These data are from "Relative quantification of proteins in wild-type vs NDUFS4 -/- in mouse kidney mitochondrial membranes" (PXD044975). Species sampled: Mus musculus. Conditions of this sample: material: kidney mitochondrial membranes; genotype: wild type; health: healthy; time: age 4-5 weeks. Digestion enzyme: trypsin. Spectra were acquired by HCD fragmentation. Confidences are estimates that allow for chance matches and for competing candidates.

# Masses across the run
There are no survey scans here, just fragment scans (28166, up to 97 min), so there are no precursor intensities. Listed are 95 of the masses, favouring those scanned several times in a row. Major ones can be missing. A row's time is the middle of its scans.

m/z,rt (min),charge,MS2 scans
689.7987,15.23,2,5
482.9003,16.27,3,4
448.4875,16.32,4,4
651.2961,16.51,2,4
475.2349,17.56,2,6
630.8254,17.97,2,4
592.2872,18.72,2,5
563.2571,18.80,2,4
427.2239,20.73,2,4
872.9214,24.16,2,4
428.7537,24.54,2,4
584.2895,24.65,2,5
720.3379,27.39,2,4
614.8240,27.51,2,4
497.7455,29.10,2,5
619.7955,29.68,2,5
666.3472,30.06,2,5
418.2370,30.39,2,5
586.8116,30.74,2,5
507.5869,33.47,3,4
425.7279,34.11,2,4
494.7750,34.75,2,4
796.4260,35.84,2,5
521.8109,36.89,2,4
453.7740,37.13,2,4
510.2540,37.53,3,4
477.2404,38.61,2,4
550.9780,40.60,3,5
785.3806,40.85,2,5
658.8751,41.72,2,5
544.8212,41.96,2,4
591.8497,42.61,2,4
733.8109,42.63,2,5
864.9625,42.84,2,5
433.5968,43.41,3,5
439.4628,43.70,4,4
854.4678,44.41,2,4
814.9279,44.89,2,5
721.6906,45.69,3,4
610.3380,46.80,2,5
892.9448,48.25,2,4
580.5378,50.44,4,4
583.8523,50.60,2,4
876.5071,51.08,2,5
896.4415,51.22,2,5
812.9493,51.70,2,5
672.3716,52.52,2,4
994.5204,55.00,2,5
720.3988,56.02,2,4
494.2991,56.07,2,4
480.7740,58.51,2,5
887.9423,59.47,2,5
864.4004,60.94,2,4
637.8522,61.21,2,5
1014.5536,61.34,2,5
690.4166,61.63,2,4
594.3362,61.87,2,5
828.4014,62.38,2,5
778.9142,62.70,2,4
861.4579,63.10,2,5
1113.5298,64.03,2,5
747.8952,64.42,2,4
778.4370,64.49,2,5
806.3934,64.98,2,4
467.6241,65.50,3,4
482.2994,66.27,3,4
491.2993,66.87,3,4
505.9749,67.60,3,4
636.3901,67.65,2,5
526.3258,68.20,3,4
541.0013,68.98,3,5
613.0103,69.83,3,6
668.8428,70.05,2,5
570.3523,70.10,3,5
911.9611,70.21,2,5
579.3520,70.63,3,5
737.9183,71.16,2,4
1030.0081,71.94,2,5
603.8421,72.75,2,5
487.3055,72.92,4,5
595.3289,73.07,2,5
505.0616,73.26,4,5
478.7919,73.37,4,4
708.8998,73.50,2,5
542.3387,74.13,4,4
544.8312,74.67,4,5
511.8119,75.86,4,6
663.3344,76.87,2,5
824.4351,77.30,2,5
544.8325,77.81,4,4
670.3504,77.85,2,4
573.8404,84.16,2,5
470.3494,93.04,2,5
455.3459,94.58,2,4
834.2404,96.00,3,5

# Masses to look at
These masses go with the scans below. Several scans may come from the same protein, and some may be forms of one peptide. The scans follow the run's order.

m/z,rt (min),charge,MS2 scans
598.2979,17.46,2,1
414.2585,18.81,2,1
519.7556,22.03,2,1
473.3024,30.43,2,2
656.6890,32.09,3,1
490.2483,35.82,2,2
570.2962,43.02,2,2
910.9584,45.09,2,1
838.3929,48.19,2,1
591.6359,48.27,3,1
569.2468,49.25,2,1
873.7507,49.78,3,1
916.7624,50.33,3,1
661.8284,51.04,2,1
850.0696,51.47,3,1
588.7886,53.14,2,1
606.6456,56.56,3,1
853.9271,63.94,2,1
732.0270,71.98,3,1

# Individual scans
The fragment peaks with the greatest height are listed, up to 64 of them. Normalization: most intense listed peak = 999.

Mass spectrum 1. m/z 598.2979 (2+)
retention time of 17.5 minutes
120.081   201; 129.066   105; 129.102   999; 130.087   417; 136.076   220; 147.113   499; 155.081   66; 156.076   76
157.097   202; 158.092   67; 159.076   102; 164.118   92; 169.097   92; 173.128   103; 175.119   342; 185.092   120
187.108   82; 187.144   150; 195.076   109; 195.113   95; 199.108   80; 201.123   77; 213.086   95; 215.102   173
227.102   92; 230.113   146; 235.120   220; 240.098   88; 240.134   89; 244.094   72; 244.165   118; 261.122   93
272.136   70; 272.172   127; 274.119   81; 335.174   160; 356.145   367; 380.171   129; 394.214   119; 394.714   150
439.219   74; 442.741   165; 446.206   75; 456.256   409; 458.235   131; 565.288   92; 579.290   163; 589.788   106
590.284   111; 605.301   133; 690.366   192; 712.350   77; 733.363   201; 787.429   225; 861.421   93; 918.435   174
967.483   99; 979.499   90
Possible identities:
- RN[Deamidated]SVFQQGMK | 90%
Protein: Sodium/potassium-transporting ATPase subunit alpha-1 (Atp1a1, Q8VDN2) (or a close relative)
Assigned peaks: y1-H2O 129.102, y1 147.113, y1-NH3 130.087, immonium F 120.081, b6 733.363, b8 918.435, y3 335.174, b5 605.301, b4 458.235, p-NH3++ 589.788, b7 861.421, y4-NH3 446.206, b2 272.136

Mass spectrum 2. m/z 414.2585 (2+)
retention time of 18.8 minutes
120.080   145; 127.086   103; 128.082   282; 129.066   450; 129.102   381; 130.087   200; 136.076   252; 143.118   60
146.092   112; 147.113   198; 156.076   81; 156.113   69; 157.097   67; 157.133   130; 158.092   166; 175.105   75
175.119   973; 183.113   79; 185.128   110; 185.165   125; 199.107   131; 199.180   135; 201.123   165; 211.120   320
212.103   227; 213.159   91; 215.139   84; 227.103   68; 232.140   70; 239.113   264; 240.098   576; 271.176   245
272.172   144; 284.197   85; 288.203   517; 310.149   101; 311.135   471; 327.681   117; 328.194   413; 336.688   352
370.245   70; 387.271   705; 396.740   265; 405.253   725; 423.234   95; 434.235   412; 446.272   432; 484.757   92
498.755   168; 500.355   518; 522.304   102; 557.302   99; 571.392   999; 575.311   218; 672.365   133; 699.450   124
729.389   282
Possible identities:
- QQALVIR | 99%
Protein: Sodium/potassium-transporting ATPase subunit alpha-1 (Atp1a1, Q8VDN2) (or a close relative)
Assigned peaks: y5 571.392, y1 175.119, p-H2O++ 405.253, y3 387.271, b2-NH3 240.098, y4 500.355, y2 288.203, b3-NH3 311.135, b2-H2O 239.113, y2-NH3 271.176, y1-NH3 158.092, int(AL-CO) 157.133, int(LV-CO) 185.165, y6 699.450, int(AL) 185.128, b5-H2O 522.304, b3-H2O 310.149, b4-H2O 423.234, int(LV) 213.159, int(ALV) 284.197, y3-NH3 370.245

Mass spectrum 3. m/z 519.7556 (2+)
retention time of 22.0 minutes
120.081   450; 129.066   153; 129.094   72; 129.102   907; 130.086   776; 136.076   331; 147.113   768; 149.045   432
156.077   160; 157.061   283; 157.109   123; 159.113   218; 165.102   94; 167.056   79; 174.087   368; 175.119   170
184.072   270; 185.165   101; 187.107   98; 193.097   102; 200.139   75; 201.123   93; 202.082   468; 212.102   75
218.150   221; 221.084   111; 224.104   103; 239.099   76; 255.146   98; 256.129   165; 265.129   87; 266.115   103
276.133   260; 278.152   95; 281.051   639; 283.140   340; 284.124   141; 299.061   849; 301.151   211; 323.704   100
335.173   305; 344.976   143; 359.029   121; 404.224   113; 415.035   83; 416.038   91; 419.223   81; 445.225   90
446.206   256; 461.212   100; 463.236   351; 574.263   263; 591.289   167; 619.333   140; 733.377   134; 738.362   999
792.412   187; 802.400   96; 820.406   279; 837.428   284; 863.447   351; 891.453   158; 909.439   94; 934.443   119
Against scan 1, this peptide measures about 157.08 Da lighter. The peaks in common include scan 1's y1 and y3. Shifted by that mass: that scan's b4 to 301.151 (b3 here).
Possible identities:
- NSVFQQGMK | 99%
Protein: Sodium/potassium-transporting ATPase subunit alpha-1 (Atp1a1, Q8VDN2) (or a close relative)
Assigned peaks: y6 738.362, y1-H2O 129.102, y1-NH3 130.086, y1 147.113, b2 202.082, immonium F 120.081, a2 174.087, y4 463.236, b3-H2O 283.140, y3 335.173, y7 837.428, y7-NH3 820.406, b2-H2O 184.072, y5-NH3 574.263, int(FQ) 276.133, y4-NH3 446.206, int(SV-CO) 159.113, b3 301.151, y5 591.289, b3-NH3 284.124, int(FQQG) 461.212, int(SV) 187.107, y2 278.152, y4-H2O 445.225, y7++ 419.223

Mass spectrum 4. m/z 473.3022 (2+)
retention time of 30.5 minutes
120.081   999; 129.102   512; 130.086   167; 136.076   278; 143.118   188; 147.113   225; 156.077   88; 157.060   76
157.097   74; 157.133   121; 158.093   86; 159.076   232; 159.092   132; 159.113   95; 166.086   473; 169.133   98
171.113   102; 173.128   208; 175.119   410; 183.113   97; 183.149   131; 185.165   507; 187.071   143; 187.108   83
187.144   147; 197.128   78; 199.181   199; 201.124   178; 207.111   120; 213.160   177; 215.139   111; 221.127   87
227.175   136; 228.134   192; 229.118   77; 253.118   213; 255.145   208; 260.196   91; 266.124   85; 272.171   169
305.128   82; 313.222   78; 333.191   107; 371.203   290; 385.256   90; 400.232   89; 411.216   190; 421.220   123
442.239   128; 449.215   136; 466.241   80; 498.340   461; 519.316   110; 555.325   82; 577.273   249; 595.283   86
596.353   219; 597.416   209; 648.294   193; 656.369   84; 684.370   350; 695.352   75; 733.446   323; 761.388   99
Possible identities:
- IVTLATSIK | 60%
- other | 40%
Protein: Citramalyl-CoA lyase, mitochondrial (Clybl, Q8R4N0), if the peptide is right
Assigned peaks: y1-H2O 129.102, a2 185.165, y7 733.446, y1 147.113, b2 213.160, y1-NH3 130.086, y5 519.316, y2 260.196

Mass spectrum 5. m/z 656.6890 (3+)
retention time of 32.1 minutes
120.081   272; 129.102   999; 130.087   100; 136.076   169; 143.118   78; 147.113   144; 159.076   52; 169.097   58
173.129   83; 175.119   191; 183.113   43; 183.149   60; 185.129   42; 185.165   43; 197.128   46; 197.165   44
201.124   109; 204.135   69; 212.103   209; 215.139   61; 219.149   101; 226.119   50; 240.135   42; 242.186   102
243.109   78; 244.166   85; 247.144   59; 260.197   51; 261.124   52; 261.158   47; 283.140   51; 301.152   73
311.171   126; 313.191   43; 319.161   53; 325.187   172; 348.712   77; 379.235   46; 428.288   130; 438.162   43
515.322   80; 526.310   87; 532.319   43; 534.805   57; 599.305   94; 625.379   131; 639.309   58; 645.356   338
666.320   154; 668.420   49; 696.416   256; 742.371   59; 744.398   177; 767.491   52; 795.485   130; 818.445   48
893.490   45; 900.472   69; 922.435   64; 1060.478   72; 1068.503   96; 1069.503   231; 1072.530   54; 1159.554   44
Possible identities:
- RQGAIVAVTGDGVNDSPALK | 99%
Protein: Sodium/potassium-transporting ATPase subunit alpha-1 (Atp1a1, Q8VDN2) (or a close relative)
Assigned peaks: y1-H2O 129.102, b7 696.416, y1 147.113, b6 625.379, y4 428.288, b8 795.485, y2-H2O 242.186, y1-NH3 130.087, b5 526.310, y5 515.322, b7++ 348.712, y9 900.472, y11 1072.530, a8 767.491, y2 260.197, a7 668.420, b6++ 313.191

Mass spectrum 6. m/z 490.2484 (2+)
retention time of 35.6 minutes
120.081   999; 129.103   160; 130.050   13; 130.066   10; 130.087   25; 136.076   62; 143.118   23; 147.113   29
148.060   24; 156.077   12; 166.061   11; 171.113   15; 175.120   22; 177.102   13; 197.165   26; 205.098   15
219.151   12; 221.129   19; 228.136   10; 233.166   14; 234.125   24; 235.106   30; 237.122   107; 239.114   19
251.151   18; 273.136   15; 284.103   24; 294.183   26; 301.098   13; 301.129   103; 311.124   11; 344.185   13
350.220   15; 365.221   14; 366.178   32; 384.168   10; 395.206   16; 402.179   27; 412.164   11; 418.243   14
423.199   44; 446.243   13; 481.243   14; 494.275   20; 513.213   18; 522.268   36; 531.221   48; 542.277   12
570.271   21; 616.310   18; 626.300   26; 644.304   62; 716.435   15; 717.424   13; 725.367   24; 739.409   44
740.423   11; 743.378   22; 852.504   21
Possible identities:
- YHTEIVFA | 95%
Protein: Sodium/potassium-transporting ATPase subunit alpha-1 (Atp1a1, Q8VDN2)
Assigned peaks: immonium F 120.081, y2 237.122, b2 301.129, b5 644.304, immonium Y 136.076, b4 531.221, b3 402.179, b5-H2O 626.300, b6-H2O 725.367, b6 743.378, int(HT) 239.114, b4-H2O 513.213, a5 616.310, a2 273.136, p-H2O++ 481.243, int(TEI) 344.185, b3-H2O 384.168

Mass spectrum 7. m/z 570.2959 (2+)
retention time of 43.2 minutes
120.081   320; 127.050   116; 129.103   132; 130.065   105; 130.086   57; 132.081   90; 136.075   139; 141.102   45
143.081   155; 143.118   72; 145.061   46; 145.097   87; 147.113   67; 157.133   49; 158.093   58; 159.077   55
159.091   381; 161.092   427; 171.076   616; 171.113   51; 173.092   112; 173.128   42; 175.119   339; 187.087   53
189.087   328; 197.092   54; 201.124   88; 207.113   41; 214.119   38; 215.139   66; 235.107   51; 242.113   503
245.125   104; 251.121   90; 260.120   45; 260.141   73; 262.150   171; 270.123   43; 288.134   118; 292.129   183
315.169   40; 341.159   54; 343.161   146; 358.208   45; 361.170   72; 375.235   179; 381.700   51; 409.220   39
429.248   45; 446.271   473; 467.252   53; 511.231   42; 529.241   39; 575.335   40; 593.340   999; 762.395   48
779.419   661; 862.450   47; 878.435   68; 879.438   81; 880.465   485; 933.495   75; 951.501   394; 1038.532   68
Possible identities:
- TSATWFALSR | 99%
Protein: Sodium/potassium-transporting ATPase subunit alpha-1 (Atp1a1, Q8VDN2)
Assigned peaks: y5 593.340, y6 779.419, b2-H2O 171.076, b3-H2O 242.113, y7 880.465, y4 446.271, a2 161.092, y8 951.501, immonium W 159.091, y1 175.119, b2 189.087, immonium F 120.081, y3 375.235, y2 262.150, b4-H2O 343.161, int(TW) 288.134, int(AT) 173.092, y2-NH3 245.125, int(LS) 201.124, int(AT-CO) 145.097, y8-H2O 933.495, int(TW-CO) 260.141, b4 361.170, y9 1038.532, b8 878.435, y1-NH3 158.093, int(SA) 159.077, y8-H2O++ 467.252, y6-NH3++ 381.700, y6-NH3 762.395, y7-H2O 862.450, b3 260.120, y3-NH3 358.208, y4-NH3 429.248, int(TW-H2O) 270.123, int(LS-CO) 173.128, y5-H2O 575.335, b5-H2O 529.241

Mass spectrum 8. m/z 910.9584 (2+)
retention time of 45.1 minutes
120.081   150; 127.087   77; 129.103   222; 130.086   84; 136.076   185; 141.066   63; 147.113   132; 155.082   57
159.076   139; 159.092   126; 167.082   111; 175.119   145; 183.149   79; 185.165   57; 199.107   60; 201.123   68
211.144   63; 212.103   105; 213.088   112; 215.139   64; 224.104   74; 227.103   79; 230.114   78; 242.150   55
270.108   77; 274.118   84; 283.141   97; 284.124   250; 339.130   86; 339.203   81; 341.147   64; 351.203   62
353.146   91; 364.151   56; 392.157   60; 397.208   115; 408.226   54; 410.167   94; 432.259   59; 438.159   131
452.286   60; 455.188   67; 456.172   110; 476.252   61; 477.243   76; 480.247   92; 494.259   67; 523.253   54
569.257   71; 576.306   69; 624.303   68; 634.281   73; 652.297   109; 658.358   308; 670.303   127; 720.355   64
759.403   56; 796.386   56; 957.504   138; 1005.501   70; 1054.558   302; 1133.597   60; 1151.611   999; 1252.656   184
Possible identities:
- DGPN[Deamidated]ALTPPPTTPEWVK | 95%
Protein: Sodium/potassium-transporting ATPase subunit alpha-1 (Atp1a1, Q8VDN2) (or a close relative)
Assigned peaks: y10 1151.611, y5 658.358, y9 1054.558, int(PN[Deamidated]A) 284.124, y1-H2O 129.103, y11 1252.656, y8 957.504, y1 147.113, b5-H2O 438.159, b7 670.303, immonium W 159.092, int(PN[Deamidated]AL) 397.208, int(PN[Deamidated]) 213.088, b5 456.172, b7-H2O 652.297, y1-NH3 130.086, int(PE) 227.103, int(GP-CO) 127.087, b3 270.108, b6 569.257, y10++ 576.306, int(PPPTT) 494.259, int(GPN[Deamidated]A) 341.147, int(LT) 215.139, y10-H2O 1133.597, int(TP) 199.107, y3 432.259, int(GP) 155.082, y6 759.403

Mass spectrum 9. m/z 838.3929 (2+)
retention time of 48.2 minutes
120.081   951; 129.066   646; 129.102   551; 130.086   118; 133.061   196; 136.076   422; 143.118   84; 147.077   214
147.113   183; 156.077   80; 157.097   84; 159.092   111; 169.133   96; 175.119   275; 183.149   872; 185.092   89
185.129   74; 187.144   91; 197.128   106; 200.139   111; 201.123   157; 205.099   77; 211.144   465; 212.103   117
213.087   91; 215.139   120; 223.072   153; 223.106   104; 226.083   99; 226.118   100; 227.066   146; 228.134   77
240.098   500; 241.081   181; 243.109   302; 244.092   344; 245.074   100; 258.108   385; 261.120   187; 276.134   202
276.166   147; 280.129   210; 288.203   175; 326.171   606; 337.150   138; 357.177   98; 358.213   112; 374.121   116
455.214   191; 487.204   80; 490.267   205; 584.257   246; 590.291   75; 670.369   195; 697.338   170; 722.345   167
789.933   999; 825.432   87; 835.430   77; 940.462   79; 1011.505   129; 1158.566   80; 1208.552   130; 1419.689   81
Possible identities:
- EQPLDEELKDAFQN | 90%
Protein: Sodium/potassium-transporting ATPase subunit alpha-1 (Atp1a1, Q8VDN2)
Assigned peaks: immonium F 120.081, int(PLD) 326.171, b2-H2O 240.098, b2 258.108, y2-NH3 244.092, y2-H2O 243.109, int(PLDEE) 584.257, y1 133.061, int(PLDE) 455.214, y2 261.120, b2-NH3 241.081, int(PLDEEL) 697.338, y6 722.345, b3-H2O 337.150, y10 1208.552, int(DEE) 374.121, int(LDEE) 487.204, y7 835.430

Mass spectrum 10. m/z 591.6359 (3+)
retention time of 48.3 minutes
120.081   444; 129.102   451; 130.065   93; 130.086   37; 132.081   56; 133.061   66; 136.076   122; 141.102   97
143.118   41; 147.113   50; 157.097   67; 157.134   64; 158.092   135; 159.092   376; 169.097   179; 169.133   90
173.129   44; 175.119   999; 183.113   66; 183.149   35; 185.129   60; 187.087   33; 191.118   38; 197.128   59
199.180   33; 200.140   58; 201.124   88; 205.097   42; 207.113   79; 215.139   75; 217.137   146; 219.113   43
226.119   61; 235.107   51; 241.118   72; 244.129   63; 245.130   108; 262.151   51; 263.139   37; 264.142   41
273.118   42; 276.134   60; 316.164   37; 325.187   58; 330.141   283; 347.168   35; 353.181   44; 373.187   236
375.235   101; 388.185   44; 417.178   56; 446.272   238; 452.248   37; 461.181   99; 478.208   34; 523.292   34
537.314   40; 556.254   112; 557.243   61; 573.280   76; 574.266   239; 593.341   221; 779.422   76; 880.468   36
Against scan 7, the neutral mass is about 633.31 Da heavier. The peaks in common include that scan's y1, y2, y3, y4, y5, y6 and y7.
Possible identities:
- GVSFDKTSATWFALSR | 99%
Protein: Sodium/potassium-transporting ATPase subunit alpha-1 (Atp1a1, Q8VDN2)
Assigned peaks: y1 175.119, a2 129.102, immonium F 120.081, immonium W 159.092, y4 446.272, b4-H2O 373.187, y5 593.341, y1-NH3 158.092, y3 375.235, int(LS) 201.124, int(SF-CO) 207.113, y6 779.422, b2 157.097, int(LS-H2O) 183.113, int(AL-CO) 157.134, b3 244.129, b3-H2O 226.119, int(AL) 185.129, int(SF) 235.107, y2 262.151, int(LS-CO) 173.129, int(FA) 219.113, int(FA-CO) 191.118, y7 880.468

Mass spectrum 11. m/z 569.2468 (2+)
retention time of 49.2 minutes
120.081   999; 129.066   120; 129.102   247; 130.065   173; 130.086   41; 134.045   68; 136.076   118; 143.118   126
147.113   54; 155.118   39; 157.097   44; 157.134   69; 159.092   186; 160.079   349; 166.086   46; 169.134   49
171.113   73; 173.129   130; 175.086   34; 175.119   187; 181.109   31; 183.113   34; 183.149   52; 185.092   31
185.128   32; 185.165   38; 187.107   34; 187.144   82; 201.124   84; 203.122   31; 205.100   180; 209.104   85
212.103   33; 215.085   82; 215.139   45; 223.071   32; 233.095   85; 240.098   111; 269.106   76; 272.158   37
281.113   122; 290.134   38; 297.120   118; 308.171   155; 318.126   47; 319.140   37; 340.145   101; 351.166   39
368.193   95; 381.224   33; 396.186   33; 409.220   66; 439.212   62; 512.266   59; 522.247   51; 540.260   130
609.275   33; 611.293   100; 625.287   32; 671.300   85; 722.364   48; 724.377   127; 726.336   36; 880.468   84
Possible identities:
- MTVAHMWFD | 70%
- other | 30%
Protein: Sodium/potassium-transporting ATPase subunit alpha-1 (Atp1a1, Q8VDN2) (or a close relative), if the peptide is right
Assigned peaks: immonium F 120.081, immonium W 159.092, a2 205.100, int(VAH) 308.171, b5 540.260, y2 281.113, int(AHM) 340.145, b2 233.095, b6 671.300, b2-H2O 215.085, y1 134.045, int(TVAH) 409.220, int(VAHM) 439.212, a5 512.266, b5-H2O 522.247, int(TVA) 272.158

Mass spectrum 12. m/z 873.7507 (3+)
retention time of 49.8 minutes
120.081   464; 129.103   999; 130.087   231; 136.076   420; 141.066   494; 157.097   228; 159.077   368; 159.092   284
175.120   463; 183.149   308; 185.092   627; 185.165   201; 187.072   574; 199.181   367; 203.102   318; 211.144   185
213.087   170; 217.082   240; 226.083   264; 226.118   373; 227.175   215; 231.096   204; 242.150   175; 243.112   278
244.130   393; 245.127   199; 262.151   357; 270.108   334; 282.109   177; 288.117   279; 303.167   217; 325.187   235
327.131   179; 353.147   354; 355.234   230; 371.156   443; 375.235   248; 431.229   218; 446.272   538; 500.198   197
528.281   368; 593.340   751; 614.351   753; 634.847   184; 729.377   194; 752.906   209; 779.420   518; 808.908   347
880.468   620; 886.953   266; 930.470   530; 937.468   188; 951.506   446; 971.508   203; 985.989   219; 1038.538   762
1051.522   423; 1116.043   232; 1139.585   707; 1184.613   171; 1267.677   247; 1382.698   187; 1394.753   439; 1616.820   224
Against scan 10, the neutral mass is about 846.34 Da heavier. The peaks in common include that scan's y1, y2, y3, y4, y5, y6 and y7.
Possible identities:
- ADTTENQSGVSFDKTSATWFALSR | 99%
Protein: Sodium/potassium-transporting ATPase subunit alpha-1 (Atp1a1, Q8VDN2)
Assigned peaks: int(GV-CO) 129.103, y9 1038.538, y5 593.340, y10 1139.585, int(TT-H2O) 185.092, y7 880.468, b2 187.072, y4 446.272, y17++ 930.470, y6 779.420, immonium F 120.081, y1 175.120, y8 951.506, b4-H2O 371.156, y19++ 1051.522, int(DK) 244.130, a2 159.077, y2 262.151, y14++ 808.908, b3-H2O 270.108, int(TT) 203.102, immonium W 159.092, b3 288.117, y16++ 886.953, y3 375.235, y11 1267.677, int(DT) 217.082, y20++ 1116.043, int(GV) 157.097, y14 1616.820, y18-NH3++ 985.989, int(TE) 231.096, y2-NH3 245.127, b5-H2O 500.198, y12 1382.698, int(TE-H2O) 213.087

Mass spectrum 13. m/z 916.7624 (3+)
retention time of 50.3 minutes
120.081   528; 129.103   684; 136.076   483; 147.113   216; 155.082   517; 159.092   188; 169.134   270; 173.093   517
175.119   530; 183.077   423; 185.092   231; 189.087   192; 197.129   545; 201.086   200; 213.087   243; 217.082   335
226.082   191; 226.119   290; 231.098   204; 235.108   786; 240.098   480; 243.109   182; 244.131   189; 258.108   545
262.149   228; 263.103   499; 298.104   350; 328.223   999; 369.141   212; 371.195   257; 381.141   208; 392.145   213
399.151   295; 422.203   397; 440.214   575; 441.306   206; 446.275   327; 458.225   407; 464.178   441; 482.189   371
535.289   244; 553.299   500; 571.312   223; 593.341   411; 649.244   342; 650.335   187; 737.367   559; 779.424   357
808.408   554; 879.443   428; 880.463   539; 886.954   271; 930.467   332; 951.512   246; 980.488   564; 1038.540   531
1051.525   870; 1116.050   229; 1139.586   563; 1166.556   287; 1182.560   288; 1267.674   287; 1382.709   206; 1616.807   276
Against scan 12, the neutral mass is about 129.04 Da heavier. The peaks in common include scan 12's y10, y11, y12, y14, y16++, y17++, y19++ and y20++.
Possible identities:
- EADTTENQSGVSFDKTSATWFALSR | 99%
Protein: Sodium/potassium-transporting ATPase subunit alpha-1 (Atp1a1, Q8VDN2)
Assigned peaks: y19++ 1051.525, y10 1139.586, y7 880.463, y9 1038.540, y1 175.119, immonium F 120.081, a2 173.093, b2-H2O 183.077, y5 593.341, y6 779.424, b3-H2O 298.104, y17++ 930.467, y4 446.275, b4-H2O 399.151, int(SGV-H2O) 226.119, y21++ 1166.556, y11 1267.674, y14 1616.807, y16++ 886.954, y8 951.512, y20++ 1116.050, y2 262.149, y12 1382.709, b2 201.086, int(SGV) 244.131, immonium W 159.092

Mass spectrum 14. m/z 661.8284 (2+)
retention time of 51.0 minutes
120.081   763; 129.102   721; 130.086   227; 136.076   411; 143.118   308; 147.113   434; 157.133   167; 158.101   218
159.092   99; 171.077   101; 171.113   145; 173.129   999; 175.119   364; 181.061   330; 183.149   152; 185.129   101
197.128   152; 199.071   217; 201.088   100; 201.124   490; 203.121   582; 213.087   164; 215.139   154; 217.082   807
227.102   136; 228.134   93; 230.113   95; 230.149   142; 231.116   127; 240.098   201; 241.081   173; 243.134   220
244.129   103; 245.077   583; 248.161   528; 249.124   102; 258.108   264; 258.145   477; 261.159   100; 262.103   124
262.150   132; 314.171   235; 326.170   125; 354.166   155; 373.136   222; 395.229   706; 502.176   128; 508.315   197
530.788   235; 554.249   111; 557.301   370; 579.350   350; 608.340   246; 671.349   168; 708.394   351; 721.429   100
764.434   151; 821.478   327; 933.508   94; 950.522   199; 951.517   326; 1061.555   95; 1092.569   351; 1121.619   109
Possible identities:
- DEQELEALFTK | 99%
Protein: Nucleobindin-1 (Nucb1, Q02819)
Assigned peaks: a2 217.082, immonium F 120.081, y1-H2O 129.102, y3 395.229, b2 245.077, y2 248.161, y1 147.113, y6 708.394, y5 579.350, y7 821.478, int(LEA) 314.171, y9-H2O++ 530.788, y1-NH3 130.086, b3 373.136, y8 950.522, y4 508.315, y2-H2O 230.149, b4 502.176, y9-NH3 1061.555

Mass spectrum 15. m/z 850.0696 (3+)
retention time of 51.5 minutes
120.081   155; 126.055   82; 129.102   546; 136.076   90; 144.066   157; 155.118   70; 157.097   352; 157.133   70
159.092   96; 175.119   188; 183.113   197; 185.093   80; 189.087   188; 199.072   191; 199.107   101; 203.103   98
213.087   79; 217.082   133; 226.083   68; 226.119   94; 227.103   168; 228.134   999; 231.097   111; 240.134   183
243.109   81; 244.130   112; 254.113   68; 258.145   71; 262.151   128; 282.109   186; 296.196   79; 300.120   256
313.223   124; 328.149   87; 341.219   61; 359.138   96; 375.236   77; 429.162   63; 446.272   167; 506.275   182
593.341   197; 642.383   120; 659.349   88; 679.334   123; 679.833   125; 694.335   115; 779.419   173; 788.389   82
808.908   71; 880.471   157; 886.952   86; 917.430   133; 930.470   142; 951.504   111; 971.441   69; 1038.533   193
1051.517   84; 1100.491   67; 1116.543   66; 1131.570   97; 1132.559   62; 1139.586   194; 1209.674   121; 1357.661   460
Against scan 12, this peptide measures about 71.04 Da lighter. Recurring here: scan 12's y7, y8, y9, y10, y14++, y16++, y17++ and y19++.
Possible identities:
- DTTENQSGVSFDKTSATWFALSR | 99%
Protein: Sodium/potassium-transporting ATPase subunit alpha-1 (Atp1a1, Q8VDN2)
Assigned peaks: b3-H2O 300.120, y5 593.341, y10 1139.586, y9 1038.533, b2-H2O 199.072, a2 189.087, y1 175.119, y6 779.419, y4 446.272, y7 880.471, immonium F 120.081, y17++ 930.470, b2 217.082, y2 262.151, int(SGV) 244.130, y8 951.504, immonium W 159.092, int(SGV-H2O) 226.119, y16++ 886.952, y19++ 1051.517, y3 375.236, y14++ 808.908, b4-H2O 429.162

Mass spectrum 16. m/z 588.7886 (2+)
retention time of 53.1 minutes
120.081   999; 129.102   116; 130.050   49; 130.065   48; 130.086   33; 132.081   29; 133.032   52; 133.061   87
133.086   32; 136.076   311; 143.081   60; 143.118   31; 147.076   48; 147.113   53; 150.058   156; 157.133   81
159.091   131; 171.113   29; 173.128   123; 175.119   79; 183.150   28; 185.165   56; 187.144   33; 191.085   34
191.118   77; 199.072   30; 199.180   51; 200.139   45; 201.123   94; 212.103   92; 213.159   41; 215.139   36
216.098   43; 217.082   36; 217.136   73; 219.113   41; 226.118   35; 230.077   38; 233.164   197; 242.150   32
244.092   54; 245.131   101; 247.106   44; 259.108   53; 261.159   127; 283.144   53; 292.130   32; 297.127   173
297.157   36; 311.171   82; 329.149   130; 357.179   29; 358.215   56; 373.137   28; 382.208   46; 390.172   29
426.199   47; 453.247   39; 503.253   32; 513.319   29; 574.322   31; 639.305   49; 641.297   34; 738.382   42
Possible identities:
- ALQDPNVAAFM | 60%
- other | 40%
Protein: Ornithine aminotransferase, mitochondrial (Oat, P29758), if the peptide is right
Assigned peaks: immonium F 120.081, y2 297.127, y1 150.058, int(PNV) 311.171, a2 157.133, b6 639.305, int(DPNV) 426.199, int(PNVA) 382.208, b7 738.382, int(PNVAA) 453.247, int(VAA) 242.150, int(LQD) 357.179

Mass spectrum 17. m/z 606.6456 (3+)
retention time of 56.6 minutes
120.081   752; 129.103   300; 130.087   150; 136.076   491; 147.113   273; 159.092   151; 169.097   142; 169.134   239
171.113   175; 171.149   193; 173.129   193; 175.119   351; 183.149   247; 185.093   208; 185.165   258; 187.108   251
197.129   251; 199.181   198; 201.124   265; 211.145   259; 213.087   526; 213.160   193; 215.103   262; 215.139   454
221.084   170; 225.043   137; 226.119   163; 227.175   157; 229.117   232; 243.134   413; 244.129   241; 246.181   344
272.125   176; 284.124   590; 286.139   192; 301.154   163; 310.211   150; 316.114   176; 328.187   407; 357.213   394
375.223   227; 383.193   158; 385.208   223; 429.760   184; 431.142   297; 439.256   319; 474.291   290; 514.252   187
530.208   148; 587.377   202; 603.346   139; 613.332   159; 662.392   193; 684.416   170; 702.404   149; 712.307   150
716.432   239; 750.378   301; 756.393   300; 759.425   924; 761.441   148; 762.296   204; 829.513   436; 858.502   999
Possible identities:
- MSIN[Deamidated]AEDVVVGDLVEVK | 90%
Protein: Sodium/potassium-transporting ATPase subunit alpha-1 (Atp1a1, Q8VDN2)
Assigned peaks: y8 858.502, y7 759.425, int(DLV) 328.187, y3-H2O 357.213, y2 246.181, y1-H2O 129.103, int(N[Deamidated]AED) 431.142, y4 474.291, y1 147.113, y3 375.223, int(VGDL) 385.208, b7 762.296, y5 587.377, int(GDL) 286.139, int(VGD) 272.125, int(N[Deamidated]AE) 316.114, y1-NH3 130.087, y6 702.404

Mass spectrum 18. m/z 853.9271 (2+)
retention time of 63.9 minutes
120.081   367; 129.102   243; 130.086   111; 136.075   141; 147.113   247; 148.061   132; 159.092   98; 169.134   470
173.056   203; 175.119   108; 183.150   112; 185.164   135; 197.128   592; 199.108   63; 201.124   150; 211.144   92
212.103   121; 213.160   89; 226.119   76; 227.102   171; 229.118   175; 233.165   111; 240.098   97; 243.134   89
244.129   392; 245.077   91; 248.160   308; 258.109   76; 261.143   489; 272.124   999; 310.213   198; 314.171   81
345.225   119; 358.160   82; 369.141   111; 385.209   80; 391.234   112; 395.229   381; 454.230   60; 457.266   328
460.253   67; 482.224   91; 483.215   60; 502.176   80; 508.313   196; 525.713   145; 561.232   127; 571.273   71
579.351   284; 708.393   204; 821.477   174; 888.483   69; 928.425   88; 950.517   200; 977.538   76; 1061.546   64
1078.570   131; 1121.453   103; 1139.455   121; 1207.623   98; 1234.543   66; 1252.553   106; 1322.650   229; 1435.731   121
Relative to scan 14, the neutral mass is about 384.20 Da heavier. Recurring here: scan 14's y1, y2, y3, y4, y5, y6, y7 and y8.
Possible identities:
- DGVLDEQELEALFTK | 99%
Protein: Nucleobindin-1 (Nucb1, Q02819)
Assigned peaks: b3 272.124, a3 244.129, y3 395.229, immonium F 120.081, y2 248.160, y5 579.351, y1 147.113, y1-H2O 129.102, y11 1322.650, y6 708.393, b2 173.056, y8 950.517, y4 508.313, int(LD) 229.118, y7 821.477, int(LD-CO) 201.124, int(VL-CO) 185.164, y9 1078.570, y12 1435.731, y1-NH3 130.086, y10 1207.623, int(EQ-H2O) 240.098, int(DE) 245.077, b5-H2O 482.224, int(EL) 243.134, int(VL) 213.160, int(LDE) 358.160, int(LEA) 314.171, int(DEQE) 502.176, b4 385.209, int(EQ) 258.109, y9-NH3 1061.546

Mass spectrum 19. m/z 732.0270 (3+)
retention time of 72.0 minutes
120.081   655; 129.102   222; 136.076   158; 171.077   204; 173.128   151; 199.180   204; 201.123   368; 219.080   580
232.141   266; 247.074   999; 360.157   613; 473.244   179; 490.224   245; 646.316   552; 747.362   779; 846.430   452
Possible identities:
- DMILLDDNFASIVTGVEEGR | 90%
Protein: Sodium/potassium-transporting ATPase subunit alpha-1 (Atp1a1, Q8VDN2) (or a close relative)
Assigned peaks: b2 247.074, y7 747.362, immonium F 120.081, b3 360.157, a2 219.080, y6 646.316, y8 846.430, int(SI) 201.123, y2 232.141, y4 490.224, b4 473.244, int(SI-CO) 173.128

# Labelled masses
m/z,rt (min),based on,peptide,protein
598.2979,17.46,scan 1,RN[Deamidated]SVFQQGMK,Atp1a1 (or a close relative)
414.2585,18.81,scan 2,QQALVIR,Atp1a1 (or a close relative)
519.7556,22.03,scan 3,NSVFQQGMK,Atp1a1 (or a close relative)
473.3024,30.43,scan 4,IVTLATSIK (uncertain),"Clybl, if the peptide is right"
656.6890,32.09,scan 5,RQGAIVAVTGDGVNDSPALK,Atp1a1 (or a close relative)
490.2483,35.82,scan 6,YHTEIVFA,Atp1a1
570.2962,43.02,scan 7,TSATWFALSR,Atp1a1
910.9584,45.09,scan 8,DGPN[Deamidated]ALTPPPTTPEWVK,Atp1a1 (or a close relative)
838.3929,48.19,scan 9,EQPLDEELKDAFQN,Atp1a1
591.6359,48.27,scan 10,GVSFDKTSATWFALSR,Atp1a1
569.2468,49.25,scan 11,MTVAHMWFD (uncertain),"Atp1a1 (or a close relative), if the peptide is right"
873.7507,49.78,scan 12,ADTTENQSGVSFDKTSATWFALSR,Atp1a1
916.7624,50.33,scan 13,EADTTENQSGVSFDKTSATWFALSR,Atp1a1
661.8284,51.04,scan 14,DEQELEALFTK,Nucb1
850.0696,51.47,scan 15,DTTENQSGVSFDKTSATWFALSR,Atp1a1
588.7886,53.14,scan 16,ALQDPNVAAFM (uncertain),"Oat, if the peptide is right"
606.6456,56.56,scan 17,MSIN[Deamidated]AEDVVVGDLVEVK,Atp1a1
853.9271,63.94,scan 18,DGVLDEQELEALFTK,Nucb1
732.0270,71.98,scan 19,DMILLDDNFASIVTGVEEGR,Atp1a1 (or a close relative)

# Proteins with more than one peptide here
- Scans 1, 2, 3, 5, 6, 7, 8, 9, 10, 12, 13, 15, 17 and 19: 14 peptides of Sodium/potassium-transporting ATPase subunit alpha-1 (Atp1a1, Q8VDN2). These scans cover residues 75-91, 167-173, 178-194, 399-423, 527-540, 684-691, 707-726, 747-766 and 941-950 of its 1023 residues. 6 of the peptides could also come from a close relative. Scan 11 may belong here too.
- Scans 14 and 18: 2 peptides of Nucleobindin-1 (Nucb1, Q02819). These scans cover residues 256-270 of its 459 residues.